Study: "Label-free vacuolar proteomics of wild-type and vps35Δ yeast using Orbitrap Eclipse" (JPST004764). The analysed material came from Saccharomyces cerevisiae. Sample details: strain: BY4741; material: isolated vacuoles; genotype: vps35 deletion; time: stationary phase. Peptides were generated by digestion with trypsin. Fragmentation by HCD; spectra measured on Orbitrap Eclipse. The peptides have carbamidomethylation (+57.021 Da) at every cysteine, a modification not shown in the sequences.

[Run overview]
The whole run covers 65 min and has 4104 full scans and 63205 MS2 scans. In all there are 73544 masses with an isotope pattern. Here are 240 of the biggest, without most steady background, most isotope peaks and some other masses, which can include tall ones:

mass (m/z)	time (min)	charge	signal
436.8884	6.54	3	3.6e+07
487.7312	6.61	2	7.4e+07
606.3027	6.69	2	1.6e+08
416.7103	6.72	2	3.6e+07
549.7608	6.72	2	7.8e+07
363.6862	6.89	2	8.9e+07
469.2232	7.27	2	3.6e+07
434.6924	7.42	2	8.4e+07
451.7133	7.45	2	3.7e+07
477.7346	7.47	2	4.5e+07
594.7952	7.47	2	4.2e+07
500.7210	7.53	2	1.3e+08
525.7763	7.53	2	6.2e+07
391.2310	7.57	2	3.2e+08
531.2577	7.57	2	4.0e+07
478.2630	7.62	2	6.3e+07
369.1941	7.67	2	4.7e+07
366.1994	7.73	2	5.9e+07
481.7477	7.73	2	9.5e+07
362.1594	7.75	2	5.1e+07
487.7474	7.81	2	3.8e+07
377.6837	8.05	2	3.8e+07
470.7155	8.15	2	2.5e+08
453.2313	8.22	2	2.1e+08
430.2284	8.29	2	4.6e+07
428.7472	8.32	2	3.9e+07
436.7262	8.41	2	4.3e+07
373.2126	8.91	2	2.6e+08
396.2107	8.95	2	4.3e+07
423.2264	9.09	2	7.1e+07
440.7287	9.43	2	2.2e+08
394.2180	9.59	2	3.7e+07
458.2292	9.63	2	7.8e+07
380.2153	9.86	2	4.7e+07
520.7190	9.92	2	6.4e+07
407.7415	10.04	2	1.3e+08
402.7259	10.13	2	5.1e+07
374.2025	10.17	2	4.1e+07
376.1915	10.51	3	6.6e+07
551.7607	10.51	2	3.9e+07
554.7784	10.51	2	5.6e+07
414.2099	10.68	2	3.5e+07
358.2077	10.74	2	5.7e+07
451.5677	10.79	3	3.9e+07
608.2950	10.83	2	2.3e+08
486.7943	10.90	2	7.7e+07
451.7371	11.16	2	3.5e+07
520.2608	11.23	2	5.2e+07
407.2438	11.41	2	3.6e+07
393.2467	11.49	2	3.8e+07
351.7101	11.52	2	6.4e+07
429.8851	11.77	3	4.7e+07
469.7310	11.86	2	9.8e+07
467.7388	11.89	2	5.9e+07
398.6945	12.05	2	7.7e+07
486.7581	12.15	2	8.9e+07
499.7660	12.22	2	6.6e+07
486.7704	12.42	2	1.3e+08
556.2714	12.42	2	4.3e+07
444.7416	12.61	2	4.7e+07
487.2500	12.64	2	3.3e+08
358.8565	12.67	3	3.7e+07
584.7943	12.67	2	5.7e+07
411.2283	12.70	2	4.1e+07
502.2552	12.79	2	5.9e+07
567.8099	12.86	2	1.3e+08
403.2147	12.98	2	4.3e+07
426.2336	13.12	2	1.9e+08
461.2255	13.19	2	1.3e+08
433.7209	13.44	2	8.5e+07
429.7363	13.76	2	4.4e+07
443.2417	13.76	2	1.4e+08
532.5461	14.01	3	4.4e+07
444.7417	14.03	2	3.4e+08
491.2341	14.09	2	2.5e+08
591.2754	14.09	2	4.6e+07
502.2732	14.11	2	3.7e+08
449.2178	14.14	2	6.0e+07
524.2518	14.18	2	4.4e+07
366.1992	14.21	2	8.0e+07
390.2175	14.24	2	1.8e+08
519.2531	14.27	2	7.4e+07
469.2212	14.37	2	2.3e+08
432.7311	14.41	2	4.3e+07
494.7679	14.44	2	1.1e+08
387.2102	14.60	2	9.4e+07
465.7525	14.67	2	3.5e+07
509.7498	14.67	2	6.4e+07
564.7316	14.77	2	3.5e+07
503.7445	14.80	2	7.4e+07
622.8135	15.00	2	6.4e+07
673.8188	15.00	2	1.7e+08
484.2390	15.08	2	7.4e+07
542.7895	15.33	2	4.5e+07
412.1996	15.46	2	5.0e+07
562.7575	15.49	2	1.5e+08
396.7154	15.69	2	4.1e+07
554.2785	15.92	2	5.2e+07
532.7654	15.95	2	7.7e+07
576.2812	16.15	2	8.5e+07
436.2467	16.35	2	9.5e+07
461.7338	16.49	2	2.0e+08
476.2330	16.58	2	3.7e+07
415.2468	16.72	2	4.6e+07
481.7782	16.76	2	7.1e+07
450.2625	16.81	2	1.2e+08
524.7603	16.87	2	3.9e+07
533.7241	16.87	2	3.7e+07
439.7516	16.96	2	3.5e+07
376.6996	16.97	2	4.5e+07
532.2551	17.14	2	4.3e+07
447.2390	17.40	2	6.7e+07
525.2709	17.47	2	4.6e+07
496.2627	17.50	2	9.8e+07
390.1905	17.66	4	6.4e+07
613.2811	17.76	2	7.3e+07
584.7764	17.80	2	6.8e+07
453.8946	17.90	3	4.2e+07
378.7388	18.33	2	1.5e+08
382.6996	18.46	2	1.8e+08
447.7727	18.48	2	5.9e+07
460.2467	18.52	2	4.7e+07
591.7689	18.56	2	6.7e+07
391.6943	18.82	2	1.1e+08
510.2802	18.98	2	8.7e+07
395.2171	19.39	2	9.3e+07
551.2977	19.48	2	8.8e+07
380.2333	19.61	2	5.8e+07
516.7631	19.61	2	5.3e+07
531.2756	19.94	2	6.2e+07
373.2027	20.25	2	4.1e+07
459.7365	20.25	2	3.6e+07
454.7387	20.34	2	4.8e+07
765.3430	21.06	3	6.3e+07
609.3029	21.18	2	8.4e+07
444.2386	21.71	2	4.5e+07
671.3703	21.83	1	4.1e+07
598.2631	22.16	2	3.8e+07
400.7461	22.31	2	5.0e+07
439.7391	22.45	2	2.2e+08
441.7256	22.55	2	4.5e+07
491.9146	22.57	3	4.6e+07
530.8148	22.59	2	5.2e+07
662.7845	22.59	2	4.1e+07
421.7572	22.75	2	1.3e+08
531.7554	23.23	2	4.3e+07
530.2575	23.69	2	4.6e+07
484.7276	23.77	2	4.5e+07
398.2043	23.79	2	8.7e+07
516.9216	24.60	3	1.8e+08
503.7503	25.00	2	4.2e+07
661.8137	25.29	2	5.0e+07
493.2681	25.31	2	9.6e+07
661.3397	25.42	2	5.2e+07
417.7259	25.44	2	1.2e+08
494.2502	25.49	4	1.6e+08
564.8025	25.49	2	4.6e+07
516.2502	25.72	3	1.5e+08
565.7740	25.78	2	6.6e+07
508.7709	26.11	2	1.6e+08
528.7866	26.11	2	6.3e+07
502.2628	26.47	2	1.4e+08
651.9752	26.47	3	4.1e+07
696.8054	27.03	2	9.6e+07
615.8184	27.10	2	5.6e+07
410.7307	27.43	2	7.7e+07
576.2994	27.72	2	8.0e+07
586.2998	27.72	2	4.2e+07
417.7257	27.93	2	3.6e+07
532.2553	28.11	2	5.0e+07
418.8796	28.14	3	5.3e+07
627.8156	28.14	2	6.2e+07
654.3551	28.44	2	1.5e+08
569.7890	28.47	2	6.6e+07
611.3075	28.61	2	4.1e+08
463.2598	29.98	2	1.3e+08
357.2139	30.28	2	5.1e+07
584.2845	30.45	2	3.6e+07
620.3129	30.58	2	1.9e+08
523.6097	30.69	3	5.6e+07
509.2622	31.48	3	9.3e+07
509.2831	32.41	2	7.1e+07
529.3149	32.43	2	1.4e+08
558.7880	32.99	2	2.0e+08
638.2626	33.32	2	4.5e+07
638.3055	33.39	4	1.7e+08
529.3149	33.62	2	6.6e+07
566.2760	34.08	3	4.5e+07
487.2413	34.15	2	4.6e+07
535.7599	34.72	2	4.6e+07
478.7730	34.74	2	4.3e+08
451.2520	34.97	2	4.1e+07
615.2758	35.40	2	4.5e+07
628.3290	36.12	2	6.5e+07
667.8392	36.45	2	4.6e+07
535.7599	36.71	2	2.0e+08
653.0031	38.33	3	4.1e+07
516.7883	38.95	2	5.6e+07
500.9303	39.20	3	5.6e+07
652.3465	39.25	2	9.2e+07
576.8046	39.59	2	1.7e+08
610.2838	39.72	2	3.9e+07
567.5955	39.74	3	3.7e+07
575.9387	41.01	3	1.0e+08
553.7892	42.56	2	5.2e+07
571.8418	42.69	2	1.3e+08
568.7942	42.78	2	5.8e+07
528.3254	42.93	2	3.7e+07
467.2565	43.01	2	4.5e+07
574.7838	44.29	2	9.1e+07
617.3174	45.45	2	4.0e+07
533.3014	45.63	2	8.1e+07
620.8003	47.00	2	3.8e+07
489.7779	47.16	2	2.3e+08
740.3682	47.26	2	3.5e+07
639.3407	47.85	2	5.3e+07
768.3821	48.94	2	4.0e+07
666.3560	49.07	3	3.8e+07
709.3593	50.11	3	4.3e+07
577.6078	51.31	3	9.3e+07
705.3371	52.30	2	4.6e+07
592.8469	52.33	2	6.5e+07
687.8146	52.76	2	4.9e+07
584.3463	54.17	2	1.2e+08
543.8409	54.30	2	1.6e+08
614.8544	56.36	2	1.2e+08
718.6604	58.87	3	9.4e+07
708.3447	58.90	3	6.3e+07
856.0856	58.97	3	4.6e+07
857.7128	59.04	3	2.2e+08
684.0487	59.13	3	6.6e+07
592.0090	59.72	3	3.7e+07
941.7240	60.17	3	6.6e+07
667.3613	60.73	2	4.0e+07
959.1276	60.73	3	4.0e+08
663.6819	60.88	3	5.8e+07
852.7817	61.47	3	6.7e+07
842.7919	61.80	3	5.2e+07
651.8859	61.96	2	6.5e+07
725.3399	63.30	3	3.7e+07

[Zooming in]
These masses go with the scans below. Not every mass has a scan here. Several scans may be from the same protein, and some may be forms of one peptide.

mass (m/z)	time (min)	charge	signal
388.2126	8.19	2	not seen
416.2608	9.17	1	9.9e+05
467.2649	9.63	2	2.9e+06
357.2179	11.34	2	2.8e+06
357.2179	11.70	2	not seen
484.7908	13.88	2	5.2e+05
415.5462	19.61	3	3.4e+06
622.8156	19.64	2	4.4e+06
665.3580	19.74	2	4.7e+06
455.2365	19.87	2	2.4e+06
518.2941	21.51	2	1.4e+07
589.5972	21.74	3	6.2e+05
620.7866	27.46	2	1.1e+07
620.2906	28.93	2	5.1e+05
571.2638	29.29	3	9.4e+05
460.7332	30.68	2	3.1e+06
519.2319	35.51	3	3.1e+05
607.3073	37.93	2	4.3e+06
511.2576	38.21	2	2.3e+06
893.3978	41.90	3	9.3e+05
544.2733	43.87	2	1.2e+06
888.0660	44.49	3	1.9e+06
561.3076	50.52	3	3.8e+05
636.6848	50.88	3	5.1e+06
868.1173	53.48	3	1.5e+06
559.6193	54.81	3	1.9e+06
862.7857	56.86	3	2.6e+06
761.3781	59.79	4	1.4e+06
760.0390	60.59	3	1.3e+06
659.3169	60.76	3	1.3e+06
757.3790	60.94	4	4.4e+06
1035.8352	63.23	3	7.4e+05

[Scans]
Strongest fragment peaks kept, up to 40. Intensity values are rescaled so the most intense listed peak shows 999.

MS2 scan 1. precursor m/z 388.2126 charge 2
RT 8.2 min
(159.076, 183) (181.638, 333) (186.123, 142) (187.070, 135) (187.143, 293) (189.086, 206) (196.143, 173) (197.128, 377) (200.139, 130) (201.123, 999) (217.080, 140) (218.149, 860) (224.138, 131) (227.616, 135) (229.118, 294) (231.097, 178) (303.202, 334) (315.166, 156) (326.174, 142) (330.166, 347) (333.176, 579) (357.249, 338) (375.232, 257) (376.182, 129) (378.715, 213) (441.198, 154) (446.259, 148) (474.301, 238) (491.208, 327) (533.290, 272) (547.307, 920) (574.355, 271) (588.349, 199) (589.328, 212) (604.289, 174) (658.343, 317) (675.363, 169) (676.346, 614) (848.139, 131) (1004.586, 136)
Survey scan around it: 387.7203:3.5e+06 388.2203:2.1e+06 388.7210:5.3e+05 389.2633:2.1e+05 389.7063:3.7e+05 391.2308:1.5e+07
Ion assignments: y2 +AK = 218.149; y3 +D = 333.176; y4 +I = 446.259; y5 +T = 547.307; y6 +E = 676.346; b2 +VE = 229.118; b3 +T = 330.166; y2-H2O = 200.139; y3-H2O = 315.166; y6-H2O = 658.343; a2 = 201.123; int DA-CO = 159.076; int DA = 187.070; int ET = 231.097
Best hit: VETIDAK (high)

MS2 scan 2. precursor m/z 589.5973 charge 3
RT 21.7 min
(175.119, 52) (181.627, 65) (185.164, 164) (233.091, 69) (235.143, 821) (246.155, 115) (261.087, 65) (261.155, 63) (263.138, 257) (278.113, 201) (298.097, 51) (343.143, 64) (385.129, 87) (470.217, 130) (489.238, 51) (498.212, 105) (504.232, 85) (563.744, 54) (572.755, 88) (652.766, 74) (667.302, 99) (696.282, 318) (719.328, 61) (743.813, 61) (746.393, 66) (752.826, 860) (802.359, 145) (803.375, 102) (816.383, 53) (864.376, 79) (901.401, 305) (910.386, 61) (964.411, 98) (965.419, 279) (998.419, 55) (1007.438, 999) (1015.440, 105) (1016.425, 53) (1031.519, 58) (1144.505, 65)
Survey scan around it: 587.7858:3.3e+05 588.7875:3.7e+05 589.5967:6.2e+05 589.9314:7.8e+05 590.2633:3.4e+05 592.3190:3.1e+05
Ion assignments: y1 +R = 175.119; y2 +A = 246.155; y4 +NE = 489.238; y7 +YEE = 910.386; y8 +P = 1007.438; y8++ = 504.232; y9 +H = 1144.505; y9++ = 572.755; y10++ +C = 652.766; y11++ +S = 696.282; y12++ +I = 752.826; y13++ +V = 802.359; b2 +YV = 263.138; y9-H2O++ = 563.744; y12-H2O++ = 743.813; a2 = 235.143; int CH = 298.097; int SCH = 385.129; int ISCH = 498.212
Best hit: YVISCHPYEENEAR (high)

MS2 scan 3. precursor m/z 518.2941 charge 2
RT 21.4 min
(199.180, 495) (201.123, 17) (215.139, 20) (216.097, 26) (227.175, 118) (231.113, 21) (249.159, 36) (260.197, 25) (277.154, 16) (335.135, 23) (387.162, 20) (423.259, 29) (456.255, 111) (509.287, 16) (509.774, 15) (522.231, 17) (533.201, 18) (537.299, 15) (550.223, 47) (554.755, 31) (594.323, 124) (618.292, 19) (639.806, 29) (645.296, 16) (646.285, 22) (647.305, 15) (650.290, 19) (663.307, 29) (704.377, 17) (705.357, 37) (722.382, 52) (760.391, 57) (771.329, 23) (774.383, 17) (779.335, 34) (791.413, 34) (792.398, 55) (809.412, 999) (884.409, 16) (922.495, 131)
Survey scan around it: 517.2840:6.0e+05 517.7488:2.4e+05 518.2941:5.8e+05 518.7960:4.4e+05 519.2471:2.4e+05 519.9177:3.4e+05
Ion assignments: y2 +LK = 260.197; y3 +Y = 423.259; y4 +N = 537.299; y5 +G = 594.323; y6 +Q = 722.382; y7 +S = 809.412; y8 +I = 922.495; b2 +II = 227.175; y6-NH3 = 705.357; a2 = 199.180; precursor-H2O++ = 509.287; int IS = 201.123; int SQ = 216.097; int YL-CO = 249.159; int YL = 277.154; int GNY = 335.135; int SQGN = 387.162
Best hit: IISQGNYLK (high)

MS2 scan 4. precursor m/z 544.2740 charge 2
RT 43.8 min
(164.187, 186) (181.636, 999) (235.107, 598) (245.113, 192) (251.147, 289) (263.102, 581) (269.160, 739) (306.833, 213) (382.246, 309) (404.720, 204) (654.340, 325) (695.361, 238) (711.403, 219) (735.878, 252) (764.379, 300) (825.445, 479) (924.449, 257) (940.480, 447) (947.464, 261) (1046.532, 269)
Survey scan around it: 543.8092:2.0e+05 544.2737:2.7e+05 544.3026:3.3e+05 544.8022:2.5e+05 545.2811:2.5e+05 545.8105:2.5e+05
Ion assignments: y2 +HL = 269.160; y3 +L = 382.246; y6 +TEV = 711.403; y7 +N = 825.445; y8 +D = 940.480; b2 +FD = 263.102; y7-NH3++ = 404.720; a2 = 235.107
Best hit: FDNTEVLHL (high)

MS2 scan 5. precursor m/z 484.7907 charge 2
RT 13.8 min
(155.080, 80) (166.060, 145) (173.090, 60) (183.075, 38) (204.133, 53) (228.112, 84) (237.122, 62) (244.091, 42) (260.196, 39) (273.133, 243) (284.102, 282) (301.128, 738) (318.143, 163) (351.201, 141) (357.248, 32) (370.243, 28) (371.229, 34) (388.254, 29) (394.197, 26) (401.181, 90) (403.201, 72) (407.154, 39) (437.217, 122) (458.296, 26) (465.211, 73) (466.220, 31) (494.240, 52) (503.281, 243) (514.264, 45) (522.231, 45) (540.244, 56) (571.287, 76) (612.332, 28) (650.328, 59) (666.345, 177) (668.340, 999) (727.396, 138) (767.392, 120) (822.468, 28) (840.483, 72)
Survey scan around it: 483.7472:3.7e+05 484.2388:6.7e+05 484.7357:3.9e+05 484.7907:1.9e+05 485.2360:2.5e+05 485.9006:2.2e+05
Ion assignments: y2 +IK = 260.196; y3 +P = 357.248; y4 +T = 458.296; y7 +GPD = 727.396; y8 +L = 840.483; b6 = 612.332; b8 +PI = 822.468
Best hit: KLGPDTPIK (fairly high)
Further peaks fit a co-eluting peptide: YHPGYFGK (2+, m/z 484.73): y2 = 204.133; b2 = 301.128; y3 = 351.201; y4 = 514.264; y5 = 571.287; y6 = 668.340

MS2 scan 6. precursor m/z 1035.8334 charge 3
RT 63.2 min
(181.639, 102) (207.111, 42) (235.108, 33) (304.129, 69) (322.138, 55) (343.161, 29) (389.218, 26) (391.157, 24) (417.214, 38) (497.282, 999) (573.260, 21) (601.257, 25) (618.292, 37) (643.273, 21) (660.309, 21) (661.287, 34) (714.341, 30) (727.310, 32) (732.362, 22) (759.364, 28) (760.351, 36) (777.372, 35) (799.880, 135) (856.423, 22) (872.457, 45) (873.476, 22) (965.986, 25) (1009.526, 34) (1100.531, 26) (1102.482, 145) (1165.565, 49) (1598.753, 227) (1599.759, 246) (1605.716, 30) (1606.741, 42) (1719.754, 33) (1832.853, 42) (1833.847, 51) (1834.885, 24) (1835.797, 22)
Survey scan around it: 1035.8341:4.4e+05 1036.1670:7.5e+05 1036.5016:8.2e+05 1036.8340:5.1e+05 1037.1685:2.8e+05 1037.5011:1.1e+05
Ion assignments: y4 = 497.282; y7 +FID = 872.457; y8 +H = 1009.526; y13 = 1598.753; y13++ = 799.880; y14++ +I = 856.423; b2 +SF = 235.108; b3 +S = 322.138; b7 = 777.372; b3-H2O = 304.129; b4-H2O = 417.214; b6-NH3 = 661.287; b7-H2O = 759.364; b7-NH3 = 760.351; a2 = 207.111; int ENV = 343.161; int GDFA = 391.157; y13 M+1 = 1599.759
Best hit: SFSIENVLNGDFAIPEDTFHFIDPPQR (fairly high)

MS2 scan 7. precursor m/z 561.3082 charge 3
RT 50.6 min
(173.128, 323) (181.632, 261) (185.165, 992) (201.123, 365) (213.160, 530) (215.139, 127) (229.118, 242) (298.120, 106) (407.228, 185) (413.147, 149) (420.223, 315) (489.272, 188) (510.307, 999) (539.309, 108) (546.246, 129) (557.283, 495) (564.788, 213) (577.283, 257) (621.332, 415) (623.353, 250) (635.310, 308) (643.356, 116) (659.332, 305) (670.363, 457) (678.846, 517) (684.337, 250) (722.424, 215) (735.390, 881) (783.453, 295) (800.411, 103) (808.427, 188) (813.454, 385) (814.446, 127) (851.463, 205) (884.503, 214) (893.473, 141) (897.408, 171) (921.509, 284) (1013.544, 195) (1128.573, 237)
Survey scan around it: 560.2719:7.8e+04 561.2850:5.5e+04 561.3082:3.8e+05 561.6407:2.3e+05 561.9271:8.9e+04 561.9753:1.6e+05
Ion assignments: y4 = 420.223; y5 +H = 557.283; y6 +I = 670.363; y7 +L = 783.453; y8 +T = 884.503; y9 +E = 1013.544; y10 +D = 1128.573; y10++ = 564.788; y11++ +L = 621.332; y12++ +D = 678.846; y13++ +I = 735.390; b2 +LV = 213.160; a2 = 185.165; int ID-CO = 201.123; int TL = 215.139; int ID = 229.118
Best hit: LVIDLDETLIHSASR (high)

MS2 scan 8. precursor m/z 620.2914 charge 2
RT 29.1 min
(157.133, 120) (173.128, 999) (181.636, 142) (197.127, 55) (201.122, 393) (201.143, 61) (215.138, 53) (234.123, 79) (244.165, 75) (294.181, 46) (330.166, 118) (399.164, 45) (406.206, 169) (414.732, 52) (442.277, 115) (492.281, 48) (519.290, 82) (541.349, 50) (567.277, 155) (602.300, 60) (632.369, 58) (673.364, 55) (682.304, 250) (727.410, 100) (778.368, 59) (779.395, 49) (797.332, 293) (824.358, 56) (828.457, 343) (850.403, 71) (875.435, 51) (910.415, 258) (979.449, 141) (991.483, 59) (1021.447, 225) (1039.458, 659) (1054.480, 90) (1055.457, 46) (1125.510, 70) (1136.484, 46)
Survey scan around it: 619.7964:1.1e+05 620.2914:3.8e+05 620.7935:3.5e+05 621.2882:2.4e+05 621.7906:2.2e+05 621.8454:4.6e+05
Ion assignments: y2 +FK = 294.181; y5 +GDT = 567.277; y6 +N(+0.98) = 682.304; y7 +D = 797.332; y8 +L = 910.415; y9 +E = 1039.458; b2 +TV = 201.122; b3 +E = 330.166; y9-H2O = 1021.447; a2 = 173.128
Best hit: TVELDN(+0.98)GDTFK (high)

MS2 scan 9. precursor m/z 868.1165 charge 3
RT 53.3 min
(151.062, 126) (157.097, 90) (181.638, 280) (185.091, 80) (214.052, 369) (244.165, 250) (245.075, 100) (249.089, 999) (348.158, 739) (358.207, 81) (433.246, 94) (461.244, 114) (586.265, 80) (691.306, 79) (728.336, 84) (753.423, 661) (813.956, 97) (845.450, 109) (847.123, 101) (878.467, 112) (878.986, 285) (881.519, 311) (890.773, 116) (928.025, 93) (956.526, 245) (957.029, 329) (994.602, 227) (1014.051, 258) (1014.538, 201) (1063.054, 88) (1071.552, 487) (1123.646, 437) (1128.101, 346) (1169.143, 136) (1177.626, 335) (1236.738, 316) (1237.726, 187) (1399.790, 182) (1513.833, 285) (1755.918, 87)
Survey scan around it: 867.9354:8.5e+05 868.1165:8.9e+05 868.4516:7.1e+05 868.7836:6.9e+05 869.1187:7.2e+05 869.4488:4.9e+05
Ion assignments: y2 +PK = 244.165; y3 +N = 358.207; y7 = 753.423; y8 +K = 881.519; y9 +I = 994.602; y10 +E = 1123.646; y11 +I = 1236.738; y12 +Y = 1399.790; y13 +N = 1513.833; y14++ +I = 813.956; y16++ +VE = 928.025; y17++ +G = 956.526; y18++ +D = 1014.051; y19++ +D = 1071.552; y20++ +L = 1128.101; y21++ +V = 1177.626; b2 +TM(+15.99) = 249.089; b3 +V = 348.158; b4 +L = 461.244; y19-NH3++ = 1063.054; b2-CH4SO = 185.091; a4 = 433.246; int GV = 157.097; y17++ M+1 = 957.029
Best hit: TM(+15.99)VLDDGVEINYIEIKPANLNPK (high)

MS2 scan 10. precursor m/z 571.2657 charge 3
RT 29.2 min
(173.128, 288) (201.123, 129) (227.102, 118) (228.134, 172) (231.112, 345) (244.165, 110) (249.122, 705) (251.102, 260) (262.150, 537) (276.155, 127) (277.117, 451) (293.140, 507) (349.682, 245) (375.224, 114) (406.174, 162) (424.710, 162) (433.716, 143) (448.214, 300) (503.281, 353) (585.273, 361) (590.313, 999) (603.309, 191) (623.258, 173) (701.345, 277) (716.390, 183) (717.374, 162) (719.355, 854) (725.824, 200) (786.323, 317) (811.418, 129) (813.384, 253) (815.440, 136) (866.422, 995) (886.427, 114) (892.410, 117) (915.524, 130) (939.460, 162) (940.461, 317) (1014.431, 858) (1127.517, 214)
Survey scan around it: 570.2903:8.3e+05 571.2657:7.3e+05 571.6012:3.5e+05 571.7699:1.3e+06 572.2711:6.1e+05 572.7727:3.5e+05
Ion assignments: y2 +SR = 262.150; y4 +AD = 448.214; y5 +H = 585.273; y5++ = 293.140; y6++ +I = 349.682; y7 +D = 813.384; b5 = 623.258; b6 +Y = 786.323; b8 +ID = 1014.431; b9 +I = 1127.517; b12++ +HAD = 725.824
Best hit: RMDYGYIDIHADSR (high)

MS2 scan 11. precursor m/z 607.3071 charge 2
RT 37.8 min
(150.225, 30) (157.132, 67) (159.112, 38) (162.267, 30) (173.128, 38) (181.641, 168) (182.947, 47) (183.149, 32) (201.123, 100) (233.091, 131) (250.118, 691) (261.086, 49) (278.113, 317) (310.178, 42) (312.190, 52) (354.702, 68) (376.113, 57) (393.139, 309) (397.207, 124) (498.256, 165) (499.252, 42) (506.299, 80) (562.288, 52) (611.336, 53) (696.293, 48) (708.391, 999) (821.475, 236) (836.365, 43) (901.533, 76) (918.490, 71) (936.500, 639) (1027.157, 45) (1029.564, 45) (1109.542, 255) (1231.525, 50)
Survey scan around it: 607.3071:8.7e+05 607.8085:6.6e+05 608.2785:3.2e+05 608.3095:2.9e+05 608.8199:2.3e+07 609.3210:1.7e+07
Ion assignments: y2 +YK = 310.178; y3 +S = 397.207; y4 +T = 498.256; y5 +I = 611.336; y6 +P = 708.391; y6++ = 354.702; y7 +L = 821.475; y8 +D = 936.500; b2 +NY = 278.113; b3 +D = 393.139; y8-H2O = 918.490; b2-NH3 = 261.086; b3-NH3 = 376.113; a2 = 250.118; int PIT = 312.190; int PITSY = 562.288
Best hit: NYDLPITSYK (high)

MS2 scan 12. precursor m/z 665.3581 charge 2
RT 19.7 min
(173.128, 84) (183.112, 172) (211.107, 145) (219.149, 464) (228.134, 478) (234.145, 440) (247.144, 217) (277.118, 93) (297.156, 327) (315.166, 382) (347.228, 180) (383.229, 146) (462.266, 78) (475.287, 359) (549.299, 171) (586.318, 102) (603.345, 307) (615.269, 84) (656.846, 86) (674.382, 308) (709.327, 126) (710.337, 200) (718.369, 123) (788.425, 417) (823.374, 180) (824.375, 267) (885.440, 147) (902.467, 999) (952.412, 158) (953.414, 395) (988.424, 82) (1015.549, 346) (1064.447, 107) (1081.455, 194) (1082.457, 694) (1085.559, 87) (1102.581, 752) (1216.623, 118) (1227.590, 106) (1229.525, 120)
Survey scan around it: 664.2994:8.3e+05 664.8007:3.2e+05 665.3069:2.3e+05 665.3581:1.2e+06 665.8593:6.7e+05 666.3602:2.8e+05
Ion assignments: y2 +SK = 234.145; y3 +I = 347.228; y5 +GA = 475.287; y6 +Q = 603.345; y7 +A = 674.382; y8 +N = 788.425; y9 +N = 902.467; y10 +L = 1015.549; y11 +S = 1102.581; y12 +N = 1216.623; b2 +LN = 228.134; b3 +S = 315.166; y6-NH3 = 586.318; y9-NH3 = 885.440; y11-NH3 = 1085.559; b2-NH3 = 211.107; b3-H2O = 297.156; precursor-NH3++ = 656.846
Best hit: LNSLNNAQGAISK (high)
Further peaks fit a co-eluting peptide: VFEENCSSSLR (2+, m/z 664.30): b2 = 247.144; y4 = 462.266; y5 = 549.299; y6 = 709.327; y7 = 823.374; y8 = 952.412; y9 = 1081.455

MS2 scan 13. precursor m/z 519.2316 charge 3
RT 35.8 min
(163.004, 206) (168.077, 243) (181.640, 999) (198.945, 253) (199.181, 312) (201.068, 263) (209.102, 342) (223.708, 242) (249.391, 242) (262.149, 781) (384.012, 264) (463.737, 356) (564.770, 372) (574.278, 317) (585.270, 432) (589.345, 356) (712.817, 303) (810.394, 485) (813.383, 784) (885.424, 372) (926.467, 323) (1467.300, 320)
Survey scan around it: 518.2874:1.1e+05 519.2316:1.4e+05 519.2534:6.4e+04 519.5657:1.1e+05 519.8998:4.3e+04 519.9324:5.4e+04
Against scan 10, the neutral mass is about 156.10 Da lighter. Shared peaks include that scan's y2, y5 and y7.
Ion assignments: y2 +SR = 262.149; y5 +HAD = 585.270; y7 +DI = 813.383; y8 +I = 926.467; y8++ = 463.737; y12++ = 712.817; y10-H2O++ = 564.770
Best hit: MDYGYIDIHADSR (fairly high)

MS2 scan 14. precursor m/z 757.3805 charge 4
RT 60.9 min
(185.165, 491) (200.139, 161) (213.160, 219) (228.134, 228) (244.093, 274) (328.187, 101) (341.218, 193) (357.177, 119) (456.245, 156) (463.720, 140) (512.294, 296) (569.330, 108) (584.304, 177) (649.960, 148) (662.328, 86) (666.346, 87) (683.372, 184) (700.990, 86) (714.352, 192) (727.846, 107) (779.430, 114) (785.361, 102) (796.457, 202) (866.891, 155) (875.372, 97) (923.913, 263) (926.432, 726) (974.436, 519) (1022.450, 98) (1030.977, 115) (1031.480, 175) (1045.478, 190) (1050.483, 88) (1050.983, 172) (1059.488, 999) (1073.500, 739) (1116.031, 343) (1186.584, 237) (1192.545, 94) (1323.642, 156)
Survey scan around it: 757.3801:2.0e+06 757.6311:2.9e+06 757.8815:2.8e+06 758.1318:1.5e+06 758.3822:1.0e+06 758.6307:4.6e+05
Ion assignments: y4 = 512.294; y6 +SD = 714.352; y8 +PD = 926.432; y8++ = 463.720; y9 +F = 1073.500; y10 +I = 1186.584; y11 +H = 1323.642; y11++ = 662.328; y12++ +M = 727.846; y13++ +D = 785.361; y14++ +Y = 866.891; y15++ +N = 923.913; y16++ +T = 974.436; y16+++ = 649.960; y17++ +L = 1030.977; y18++ +G = 1059.488; y19++ +L = 1116.031; b2 +LV = 213.160; b3 +D = 328.187; b4 +Q = 456.245; b5 +L = 569.330; b6 +N = 683.372; b7 +L = 796.457; y18-H2O++ = 1050.483; y18-NH3++ = 1050.983; b6-NH3 = 666.346; b7-NH3 = 779.430; a2 = 185.165; int LN-CO = 200.139; int LN = 228.134; int DQ = 244.093; int LNL = 341.218; int DQL = 357.177; y17++ M+1 = 1031.480
Best hit: LVDQLNLLGLTNYDMHIFPDSDHSIR (high)

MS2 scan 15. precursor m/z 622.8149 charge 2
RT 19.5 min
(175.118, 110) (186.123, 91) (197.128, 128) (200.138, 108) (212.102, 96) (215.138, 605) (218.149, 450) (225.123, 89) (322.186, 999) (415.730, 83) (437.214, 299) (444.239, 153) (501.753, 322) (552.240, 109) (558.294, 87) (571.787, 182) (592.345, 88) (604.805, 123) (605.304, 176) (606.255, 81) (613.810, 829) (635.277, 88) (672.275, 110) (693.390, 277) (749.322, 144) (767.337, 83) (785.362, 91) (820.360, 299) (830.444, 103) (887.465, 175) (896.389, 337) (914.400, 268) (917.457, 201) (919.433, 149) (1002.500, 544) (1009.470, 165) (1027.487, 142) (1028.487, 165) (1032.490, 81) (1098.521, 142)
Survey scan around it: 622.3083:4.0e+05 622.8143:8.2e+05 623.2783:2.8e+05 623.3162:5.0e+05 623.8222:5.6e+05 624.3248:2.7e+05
Ion assignments: y2 +AK = 218.149; y5 +NFI = 592.345; y6 +T = 693.390; y7 +H = 830.444; y7++ = 415.730; y8 +G = 887.465; y8++ = 444.239; y9 +D = 1002.500; y9++ = 501.753; y10++ +I = 558.294; b5 = 552.240; b7 +TN = 767.337; b8 +F = 914.400; b9 +I = 1027.487; b10 +A = 1098.521; y2-H2O = 200.138; b2-H2O = 225.123; b6-H2O = 635.277; b7-H2O = 749.322; b8-H2O = 896.389; b9-H2O = 1009.470; a2 = 215.138; precursor-H2O++ = 613.810; b9 M+1 = 1028.487
Best hit: EIDGHTNFIAK (high)

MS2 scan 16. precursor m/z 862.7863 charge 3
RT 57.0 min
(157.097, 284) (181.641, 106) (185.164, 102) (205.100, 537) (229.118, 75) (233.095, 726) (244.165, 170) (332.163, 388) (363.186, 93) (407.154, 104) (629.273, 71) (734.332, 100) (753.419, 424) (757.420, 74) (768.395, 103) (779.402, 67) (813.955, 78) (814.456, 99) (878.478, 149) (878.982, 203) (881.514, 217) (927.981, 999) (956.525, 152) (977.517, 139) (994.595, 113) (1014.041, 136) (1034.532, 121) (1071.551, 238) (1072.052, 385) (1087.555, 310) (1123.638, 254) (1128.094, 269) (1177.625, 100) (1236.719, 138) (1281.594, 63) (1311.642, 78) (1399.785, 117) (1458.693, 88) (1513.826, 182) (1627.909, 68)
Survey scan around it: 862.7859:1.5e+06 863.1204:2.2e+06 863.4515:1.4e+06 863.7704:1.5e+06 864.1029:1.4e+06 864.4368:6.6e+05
Against scan 9, the neutral mass is about 15.99 Da lighter. Shared peaks include that scan's y12, y13, y14++, y17++, y18++, y19++, y20++ and y21++. Shifted by that mass: scan 9's b2 to 233.095, b3 to 332.163.
Ion assignments: y2 +PK = 244.165; y7 = 753.419; y8 +K = 881.514; y9 +I = 994.595; y10 +E = 1123.638; y11 +I = 1236.719; y12 +Y = 1399.785; y13 +N = 1513.826; y13++ = 757.420; y14++ +I = 813.955; y15++ +E = 878.478; y17++ +GV = 956.525; y18++ +D = 1014.041; y19++ +D = 1071.551; y20++ +L = 1128.094; y21++ +V = 1177.625; b2 +TM = 233.095; b3 +V = 332.163; a2 = 205.100; int GV = 157.097; y14++ M+1 = 814.456; y15++ M+1 = 878.982; y19++ M+1 = 1072.052
Best hit: TMVLDDGVEINYIEIKPANLNPK (high)
Further peaks fit a co-eluting peptide: LDYENVPSVIFSHPEAGSIGISEK (3+, m/z 863.43): b2 = 229.118; y3 = 363.186; b6 = 734.332; y11 = 1087.555; y13 = 1311.642

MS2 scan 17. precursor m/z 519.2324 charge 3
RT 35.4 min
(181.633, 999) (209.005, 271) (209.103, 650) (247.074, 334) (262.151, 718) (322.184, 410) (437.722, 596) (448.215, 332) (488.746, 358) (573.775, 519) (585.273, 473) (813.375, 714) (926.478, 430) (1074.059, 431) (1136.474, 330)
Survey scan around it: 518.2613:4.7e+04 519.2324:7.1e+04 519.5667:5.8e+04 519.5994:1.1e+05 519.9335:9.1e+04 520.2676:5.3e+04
Compared with scan 10, this peptide measures about 156.10 Da lighter. Shared peaks include scan 10's y2, y4 and y5.
Ion assignments: y2 +SR = 262.151; y4 +AD = 448.215; y5 +H = 585.273; y10++ = 573.775; b2 +MD = 247.074; int HA = 209.103
Best hit: MDYGYIDIHADSR (high)

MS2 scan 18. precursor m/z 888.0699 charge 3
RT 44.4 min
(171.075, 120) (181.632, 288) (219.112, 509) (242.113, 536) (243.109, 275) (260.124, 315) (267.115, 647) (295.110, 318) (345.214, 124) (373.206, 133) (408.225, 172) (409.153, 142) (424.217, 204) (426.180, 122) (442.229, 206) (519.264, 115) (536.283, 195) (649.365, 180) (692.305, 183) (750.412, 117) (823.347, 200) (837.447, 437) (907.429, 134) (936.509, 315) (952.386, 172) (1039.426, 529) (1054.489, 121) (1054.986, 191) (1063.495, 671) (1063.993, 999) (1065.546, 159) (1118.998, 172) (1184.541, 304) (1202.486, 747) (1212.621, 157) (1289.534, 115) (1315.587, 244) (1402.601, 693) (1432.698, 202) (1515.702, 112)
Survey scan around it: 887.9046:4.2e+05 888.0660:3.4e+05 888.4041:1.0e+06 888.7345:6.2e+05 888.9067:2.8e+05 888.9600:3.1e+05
Ion assignments: y3 +NFK = 408.225; y4 +Q = 536.283; y5 +I = 649.365; y6 +T = 750.412; y7 +S = 837.447; y8 +V = 936.509; y9 +E = 1065.546; y10 +F = 1212.621; y12 +GY = 1432.698; y18++ = 1063.495; y20++ +NQ = 1184.541; b2 +YM = 295.110; b3 +N = 409.153; y4-NH3 = 519.264; y18-H2O++ = 1054.489; y18-NH3++ = 1054.986; b19-H2O++ = 1118.998; a2 = 267.115; y18++ M+1 = 1063.993
Best hit: YMNQPSENHEGYFEVSTIQNFK (fairly high)

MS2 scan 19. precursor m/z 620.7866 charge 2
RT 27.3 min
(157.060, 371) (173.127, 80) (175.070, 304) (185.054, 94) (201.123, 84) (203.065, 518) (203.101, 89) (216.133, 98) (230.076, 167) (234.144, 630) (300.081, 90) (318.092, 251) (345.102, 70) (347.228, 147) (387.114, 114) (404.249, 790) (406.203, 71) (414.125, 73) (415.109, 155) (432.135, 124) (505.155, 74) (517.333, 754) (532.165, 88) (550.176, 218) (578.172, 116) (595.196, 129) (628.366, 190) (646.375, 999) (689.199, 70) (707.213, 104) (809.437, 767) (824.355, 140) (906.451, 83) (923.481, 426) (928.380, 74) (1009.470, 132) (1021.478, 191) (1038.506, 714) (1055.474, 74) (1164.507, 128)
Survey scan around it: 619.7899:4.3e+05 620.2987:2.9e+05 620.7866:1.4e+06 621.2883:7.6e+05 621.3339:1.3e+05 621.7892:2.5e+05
Ion assignments: y2 +SK = 234.144; y3 +L = 347.228; y4 +G = 404.249; y5 +L = 517.333; y6 +E = 646.375; y7 +Y = 809.437; y8 +N = 923.481; y9 +D = 1038.506; b2 +SD = 203.065; b3 +D = 318.092; b4 +N = 432.135; b5 +Y = 595.196; y2-H2O = 216.133; y6-H2O = 628.366; y8-NH3 = 906.451; y9-NH3 = 1021.478; b2-H2O = 185.054; b3-H2O = 300.081; b4-H2O = 414.125; b4-NH3 = 415.109; b5-NH3 = 578.172; b6-NH3 = 707.213; a2 = 175.070; int LS-CO = 173.127; int LS = 201.123; int DN = 230.076; int DDN = 345.102
Best hit: SDDNYELGLSK (high)

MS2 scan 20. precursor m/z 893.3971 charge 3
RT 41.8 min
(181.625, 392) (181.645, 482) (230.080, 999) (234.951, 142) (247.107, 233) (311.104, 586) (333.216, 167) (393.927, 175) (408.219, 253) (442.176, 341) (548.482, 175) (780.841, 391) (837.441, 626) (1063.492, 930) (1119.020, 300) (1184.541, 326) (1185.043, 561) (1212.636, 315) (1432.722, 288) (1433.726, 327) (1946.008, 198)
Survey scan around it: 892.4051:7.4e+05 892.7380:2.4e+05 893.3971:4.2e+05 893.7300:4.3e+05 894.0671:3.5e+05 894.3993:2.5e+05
Compared with scan 18, this peptide measures about 15.98 Da heavier. Recurring here: that scan's y3, y7, y10, y12, y18++ and y20++.
Ion assignments: y3 +NFK = 408.219; y7 = 837.441; y10 +FEV = 1212.636; y12 +GY = 1432.722; y18++ = 1063.492; y20++ +NQ = 1184.541; b2 +YM(+15.99) = 311.104; y19-NH3++ = 1119.020; b2-CH4SO = 247.107; y20++ M+1 = 1185.043; y12 M+1 = 1433.726
Best hit: YM(+15.99)NQPSENHEGYFEVSTIQNFK (fairly high)

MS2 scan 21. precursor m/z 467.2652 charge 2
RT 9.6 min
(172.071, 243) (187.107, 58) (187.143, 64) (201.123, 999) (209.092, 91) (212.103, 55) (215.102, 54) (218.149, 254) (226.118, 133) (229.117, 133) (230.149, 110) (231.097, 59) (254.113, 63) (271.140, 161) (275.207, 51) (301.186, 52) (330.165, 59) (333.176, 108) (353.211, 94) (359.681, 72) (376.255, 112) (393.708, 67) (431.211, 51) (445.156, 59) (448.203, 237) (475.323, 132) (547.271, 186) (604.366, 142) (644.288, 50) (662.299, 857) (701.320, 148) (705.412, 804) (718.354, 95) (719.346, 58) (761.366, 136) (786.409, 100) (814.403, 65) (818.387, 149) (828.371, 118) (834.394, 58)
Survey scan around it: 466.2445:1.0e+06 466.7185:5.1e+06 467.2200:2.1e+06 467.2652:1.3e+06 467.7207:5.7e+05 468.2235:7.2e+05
Ion assignments: y2 +KK = 275.207; y3 +T = 376.255; y4 +V = 475.323; y5 +E = 604.366; y6 +T = 705.412; y6++ = 353.211; b2 +DI = 229.117; b3 +T = 330.165; a2 = 201.123; int TEVT = 431.211
Best hit: DITEVTKK (high)
Further peaks fit a co-eluting peptide: NGVDVDDAK (2+, m/z 466.72): b2 = 172.071; y2 = 218.149; b3 = 271.140; y3 = 333.176; y4 = 448.203; y5 = 547.271; y6 = 662.299; y7 = 761.366; y8 = 818.387

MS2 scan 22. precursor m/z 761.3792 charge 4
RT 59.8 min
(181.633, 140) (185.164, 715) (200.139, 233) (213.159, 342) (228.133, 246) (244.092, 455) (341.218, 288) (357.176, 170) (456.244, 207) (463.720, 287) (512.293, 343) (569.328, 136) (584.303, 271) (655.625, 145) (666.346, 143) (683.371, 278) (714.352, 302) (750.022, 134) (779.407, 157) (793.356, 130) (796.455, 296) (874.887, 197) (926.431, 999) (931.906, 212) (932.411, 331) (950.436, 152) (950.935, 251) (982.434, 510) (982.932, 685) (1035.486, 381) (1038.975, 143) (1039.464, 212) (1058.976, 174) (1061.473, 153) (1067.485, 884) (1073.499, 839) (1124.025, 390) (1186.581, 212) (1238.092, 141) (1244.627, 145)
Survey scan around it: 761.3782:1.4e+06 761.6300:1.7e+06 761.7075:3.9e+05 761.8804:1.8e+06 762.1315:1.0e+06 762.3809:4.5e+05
Compared with scan 14, this peptide measures about 15.99 Da heavier. Shared peaks include that scan's b6, b7, y4, y6, y8, y8++, y9 and y10. Moved by the same mass, divided by the ion's charge: that scan's y13++ to 793.356, y14++ to 874.887, y15++ to 931.906, y16++ to 982.434, y17++ to 1038.975.
Ion assignments: y4 = 512.293; y6 +SD = 714.352; y8 +PD = 926.431; y8++ = 463.720; y9 +F = 1073.499; y10 +I = 1186.581; y13++ +DM(+15.99)H = 793.356; y14++ +Y = 874.887; y15++ +N = 931.906; y16++ +T = 982.434; y17++ +L = 1038.975; y18++ +G = 1067.485; y19++ +L = 1124.025; b2 +LV = 213.159; b4 +DQ = 456.244; b5 +L = 569.328; b6 +N = 683.371; b7 +L = 796.455; y16-CH4SO++ = 950.436; y18-CH4SO++ = 1035.486; y18-NH3++ = 1058.976; b6-NH3 = 666.346; a2 = 185.164; int LN-CO = 200.139; int LN = 228.133; int DQ = 244.092; int LNL = 341.218; int DQL = 357.176; y15++ M+1 = 932.411; y16-CH4SO++ M+1 = 950.935; y16++ M+1 = 982.932
Best hit: LVDQLNLLGLTNYDM(+15.99)HIFPDSDHSIR (high)

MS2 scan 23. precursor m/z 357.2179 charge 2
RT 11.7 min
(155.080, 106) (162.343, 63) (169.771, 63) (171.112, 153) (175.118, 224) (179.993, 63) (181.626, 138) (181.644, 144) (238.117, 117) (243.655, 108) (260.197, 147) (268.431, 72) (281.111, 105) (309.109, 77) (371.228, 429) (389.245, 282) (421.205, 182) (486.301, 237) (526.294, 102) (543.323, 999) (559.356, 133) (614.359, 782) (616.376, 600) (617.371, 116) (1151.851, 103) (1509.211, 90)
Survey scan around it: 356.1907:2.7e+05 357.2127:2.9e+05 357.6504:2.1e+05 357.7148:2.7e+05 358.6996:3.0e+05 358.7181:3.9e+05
Ion assignments: y1 +R = 175.118; y3 +LT = 389.245; y4 +P = 486.301; y4++ = 243.655; y5 +G = 543.323; y6 +A = 614.359; b2 +VA = 171.112; y5-NH3 = 526.294; int GP = 155.080
Best hit: VAGPLTR (high)

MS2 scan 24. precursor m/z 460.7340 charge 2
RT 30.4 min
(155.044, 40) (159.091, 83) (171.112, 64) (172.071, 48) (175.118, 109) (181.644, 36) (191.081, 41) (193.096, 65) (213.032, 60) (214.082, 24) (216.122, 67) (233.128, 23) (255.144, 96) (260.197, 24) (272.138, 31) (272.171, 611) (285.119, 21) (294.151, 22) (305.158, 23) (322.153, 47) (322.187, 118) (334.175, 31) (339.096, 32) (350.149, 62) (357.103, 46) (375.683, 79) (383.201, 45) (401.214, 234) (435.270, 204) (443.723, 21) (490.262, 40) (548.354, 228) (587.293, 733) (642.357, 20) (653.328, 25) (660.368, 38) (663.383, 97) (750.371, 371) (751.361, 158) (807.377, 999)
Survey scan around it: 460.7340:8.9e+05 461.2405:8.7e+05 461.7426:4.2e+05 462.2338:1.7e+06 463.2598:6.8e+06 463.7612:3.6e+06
Ion assignments: y1 +R = 175.118; y2 +P = 272.171; y3 +E = 401.214; y4 +W = 587.293; y4++ = 294.151; y5++ +Y = 375.683; y6 +G = 807.377; b2 +LG = 171.112; b3 +Y = 334.175; y2-NH3 = 255.144; y3-H2O = 383.201; int YW-CO = 322.153; int YW = 350.149; Imm-W = 159.091
Best hit: LGYWEPR (high)

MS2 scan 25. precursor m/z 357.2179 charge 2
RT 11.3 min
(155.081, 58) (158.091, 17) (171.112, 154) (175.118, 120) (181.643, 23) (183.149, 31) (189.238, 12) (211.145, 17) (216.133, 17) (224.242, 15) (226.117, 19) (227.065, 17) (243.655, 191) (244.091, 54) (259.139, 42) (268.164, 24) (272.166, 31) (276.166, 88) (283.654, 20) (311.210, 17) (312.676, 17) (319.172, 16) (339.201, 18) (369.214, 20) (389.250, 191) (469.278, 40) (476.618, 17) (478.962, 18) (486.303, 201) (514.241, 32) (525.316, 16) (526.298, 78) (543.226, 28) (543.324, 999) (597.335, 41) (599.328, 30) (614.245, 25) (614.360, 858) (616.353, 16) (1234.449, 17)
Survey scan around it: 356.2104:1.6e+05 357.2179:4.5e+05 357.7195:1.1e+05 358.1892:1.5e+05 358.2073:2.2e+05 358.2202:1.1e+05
The same precursor as scan 23 and at about the same time. The peaks in common include that scan's b2, y1, y3, y4, y4++, y5 and y6.
Ion assignments: y1 +R = 175.118; y2 +T = 276.166; y3 +L = 389.250; y4 +P = 486.303; y4++ = 243.655; y5 +G = 543.324; y5++ = 272.166; y6 +A = 614.360; b2 +VA = 171.112; y1-NH3 = 158.091; y2-NH3 = 259.139; y4-NH3 = 469.278; y5-H2O = 525.316; y5-NH3 = 526.298; y6-NH3 = 597.335; int GP = 155.081; int PL-CO = 183.149; int PL = 211.145; int AGP = 226.117; int GPL = 268.164; int AGPL = 339.201; int GPLT = 369.214
Best hit: VAGPLTR (high)

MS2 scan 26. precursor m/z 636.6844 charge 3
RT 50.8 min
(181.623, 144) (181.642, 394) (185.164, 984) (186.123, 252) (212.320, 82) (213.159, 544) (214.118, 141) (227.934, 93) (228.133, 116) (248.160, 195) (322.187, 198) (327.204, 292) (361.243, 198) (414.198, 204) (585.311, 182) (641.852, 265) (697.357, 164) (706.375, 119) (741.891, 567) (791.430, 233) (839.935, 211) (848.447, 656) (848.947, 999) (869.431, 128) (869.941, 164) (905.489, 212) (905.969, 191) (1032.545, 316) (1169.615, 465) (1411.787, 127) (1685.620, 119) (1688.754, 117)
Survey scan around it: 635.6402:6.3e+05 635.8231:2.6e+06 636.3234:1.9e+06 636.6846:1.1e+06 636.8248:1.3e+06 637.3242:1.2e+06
Ion assignments: y2 +TK = 248.160; y3 +L = 361.243; y9 = 1032.545; y10 +H = 1169.615; y10++ = 585.311; y11++ +I = 641.852; y12++ +E = 706.375; y13++ +A = 741.891; y14++ +V = 791.430; y15++ +N = 848.447; b2 +VL = 213.159; b3 +N = 327.204; y15-NH3++ = 839.935; a2 = 185.164; int NV-CO = 186.123; int NV = 214.118; int LN = 228.133; int NVAE = 414.198; y15++ M+1 = 848.947
Best hit: VLNVAEIHDDSILQLTK (high)

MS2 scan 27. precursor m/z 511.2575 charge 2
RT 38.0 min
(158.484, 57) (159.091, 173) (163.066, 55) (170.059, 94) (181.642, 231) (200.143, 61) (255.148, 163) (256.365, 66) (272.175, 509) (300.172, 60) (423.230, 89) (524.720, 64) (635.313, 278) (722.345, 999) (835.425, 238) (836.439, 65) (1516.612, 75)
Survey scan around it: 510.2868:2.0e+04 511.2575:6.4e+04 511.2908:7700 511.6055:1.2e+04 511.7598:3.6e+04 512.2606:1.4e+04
Ion assignments: y3 +TFR = 423.230; y5 +PD = 635.313; y6 +S = 722.345; y7 +I = 835.425; b2 +WI = 300.172; a2 = 272.175; Imm-W = 159.091
Best hit: WISPDTFR (high)

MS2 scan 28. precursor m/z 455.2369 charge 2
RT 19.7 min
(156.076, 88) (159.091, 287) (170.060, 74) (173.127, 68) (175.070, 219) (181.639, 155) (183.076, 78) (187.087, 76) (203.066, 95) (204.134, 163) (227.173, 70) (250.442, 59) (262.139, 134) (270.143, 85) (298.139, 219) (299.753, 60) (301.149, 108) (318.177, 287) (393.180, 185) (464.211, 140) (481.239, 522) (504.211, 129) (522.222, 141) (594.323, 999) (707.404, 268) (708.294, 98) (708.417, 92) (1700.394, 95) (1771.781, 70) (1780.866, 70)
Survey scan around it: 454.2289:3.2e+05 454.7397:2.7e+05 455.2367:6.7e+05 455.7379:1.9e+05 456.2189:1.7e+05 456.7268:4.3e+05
Ion assignments: y2 +GK = 204.134; y3 +N = 318.177; y4 +Y = 481.239; y5 +L = 594.323; y6 +I = 707.404; b2 +DS = 203.066; y3-NH3 = 301.149; y4-NH3 = 464.211; b3-H2O = 298.139; a2 = 175.070; int IL = 227.173
Best hit: DSILYNGK (high)

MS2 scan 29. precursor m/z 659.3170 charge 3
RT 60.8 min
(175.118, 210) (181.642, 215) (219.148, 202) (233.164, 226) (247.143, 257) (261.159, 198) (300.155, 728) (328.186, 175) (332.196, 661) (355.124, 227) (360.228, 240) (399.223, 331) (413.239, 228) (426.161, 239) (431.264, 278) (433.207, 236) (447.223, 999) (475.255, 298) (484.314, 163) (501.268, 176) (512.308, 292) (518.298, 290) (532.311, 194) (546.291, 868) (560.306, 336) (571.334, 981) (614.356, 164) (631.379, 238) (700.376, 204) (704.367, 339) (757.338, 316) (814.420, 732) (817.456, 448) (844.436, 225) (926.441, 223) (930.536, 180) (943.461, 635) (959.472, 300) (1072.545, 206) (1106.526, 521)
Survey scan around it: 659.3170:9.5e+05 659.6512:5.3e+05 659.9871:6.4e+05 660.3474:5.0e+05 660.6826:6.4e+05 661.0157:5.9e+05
Ion assignments: y1 +R = 175.118; y4 +PWI = 571.334; y5 +E = 700.376; y6 +N = 814.420; y7 +E = 943.461; y8 +Y = 1106.526; b7 = 757.338; y7-NH3 = 926.441; b3-H2O = 355.124; b4-H2O = 426.161; int DAL = 300.155
Best hit: EQDALEALYENEPWIR (fairly high)

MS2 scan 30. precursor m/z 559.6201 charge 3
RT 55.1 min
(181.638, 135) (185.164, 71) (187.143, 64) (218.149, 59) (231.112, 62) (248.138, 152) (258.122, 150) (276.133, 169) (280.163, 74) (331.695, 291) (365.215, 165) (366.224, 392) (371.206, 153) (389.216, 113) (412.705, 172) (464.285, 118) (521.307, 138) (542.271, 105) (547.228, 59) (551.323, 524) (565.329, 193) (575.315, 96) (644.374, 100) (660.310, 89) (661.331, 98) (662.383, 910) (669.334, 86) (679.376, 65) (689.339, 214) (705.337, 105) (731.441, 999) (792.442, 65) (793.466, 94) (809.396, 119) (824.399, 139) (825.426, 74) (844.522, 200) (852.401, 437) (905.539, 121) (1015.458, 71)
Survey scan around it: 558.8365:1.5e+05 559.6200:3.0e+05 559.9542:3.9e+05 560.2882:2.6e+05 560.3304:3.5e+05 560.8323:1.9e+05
Ion assignments: y2 +AK = 218.149; y3 +F = 365.215; y4 +V = 464.285; y5 +T = 565.329; y6 +P = 662.383; y6++ = 331.695; b5 = 542.271; b6 +F = 689.339; b7 +Y = 852.401; b8 +Y = 1015.458; y6-H2O = 644.374; a7 = 824.399
Best hit: GFSHLFYYPTVFAK (high)

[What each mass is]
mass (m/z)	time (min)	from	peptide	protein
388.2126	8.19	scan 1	VETIDAK	TMA22
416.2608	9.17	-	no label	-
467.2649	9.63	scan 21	DITEVTKK	STE13
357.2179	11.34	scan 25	VAGPLTR	STE13
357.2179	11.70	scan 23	VAGPLTR	STE13
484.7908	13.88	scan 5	KLGPDTPIK	STE13
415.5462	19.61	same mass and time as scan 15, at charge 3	EIDGHTNFIAK	STE13
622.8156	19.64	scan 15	EIDGHTNFIAK	STE13
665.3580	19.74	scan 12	LNSLNNAQGAISK	EMC5
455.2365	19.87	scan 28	DSILYNGK	STE13
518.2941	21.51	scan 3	IISQGNYLK	EMC5
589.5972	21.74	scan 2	YVISCHPYEENEAR	SNA2
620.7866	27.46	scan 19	SDDNYELGLSK	STE13
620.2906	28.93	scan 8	TVELDN(+0.98)GDTFK	STE13
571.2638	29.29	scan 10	RMDYGYIDIHADSR	STE13
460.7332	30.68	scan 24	LGYWEPR	STE13
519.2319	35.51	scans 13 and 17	MDYGYIDIHADSR	STE13
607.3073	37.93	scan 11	NYDLPITSYK	STE13
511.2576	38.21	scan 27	WISPDTFR	STE13
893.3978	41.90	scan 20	YM(+15.99)NQPSENHEGYFEVSTIQNFK	STE13
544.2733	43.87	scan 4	FDNTEVLHL	STE13
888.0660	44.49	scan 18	YMNQPSENHEGYFEVSTIQNFK	STE13
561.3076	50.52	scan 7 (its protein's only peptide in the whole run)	LVIDLDETLIHSASR	NEM1 (rests on one peptide)
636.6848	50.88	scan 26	VLNVAEIHDDSILQLTK	STE13
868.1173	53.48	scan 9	TM(+15.99)VLDDGVEINYIEIKPANLNPK	STE13
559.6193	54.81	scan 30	GFSHLFYYPTVFAK	STE13
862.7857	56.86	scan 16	TMVLDDGVEINYIEIKPANLNPK	STE13
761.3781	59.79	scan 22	LVDQLNLLGLTNYDM(+15.99)HIFPDSDHSIR	STE13
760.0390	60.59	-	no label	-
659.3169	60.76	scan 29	EQDALEALYENEPWIR	MNN10
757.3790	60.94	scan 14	LVDQLNLLGLTNYDMHIFPDSDHSIR	STE13
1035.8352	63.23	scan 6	SFSIENVLNGDFAIPEDTFHFIDPPQR	STE13

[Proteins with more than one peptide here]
- Scans 3 and 12: 2 peptides of ER membrane protein complex subunit 5 (EMC5, P40540). These scans cover residues 32-44 and 83-91 of its 141 residues.
- Scans 4, 5, 6, 8, 9, 10, 11, 13, 14, 15, 16, 17, 18, 19, 20, 21, 22, 23, 24, 25, 26, 27, 28 and 30: 19 peptides of Dipeptidyl aminopeptidase A (STE13, P33894). These scans cover residues 164-190, 206-216, 290-300, 436-451, 506-533, 616-648, 658-690, 751-765, 794-804, 826-847, 874-899 and 923-931 of its 931 residues.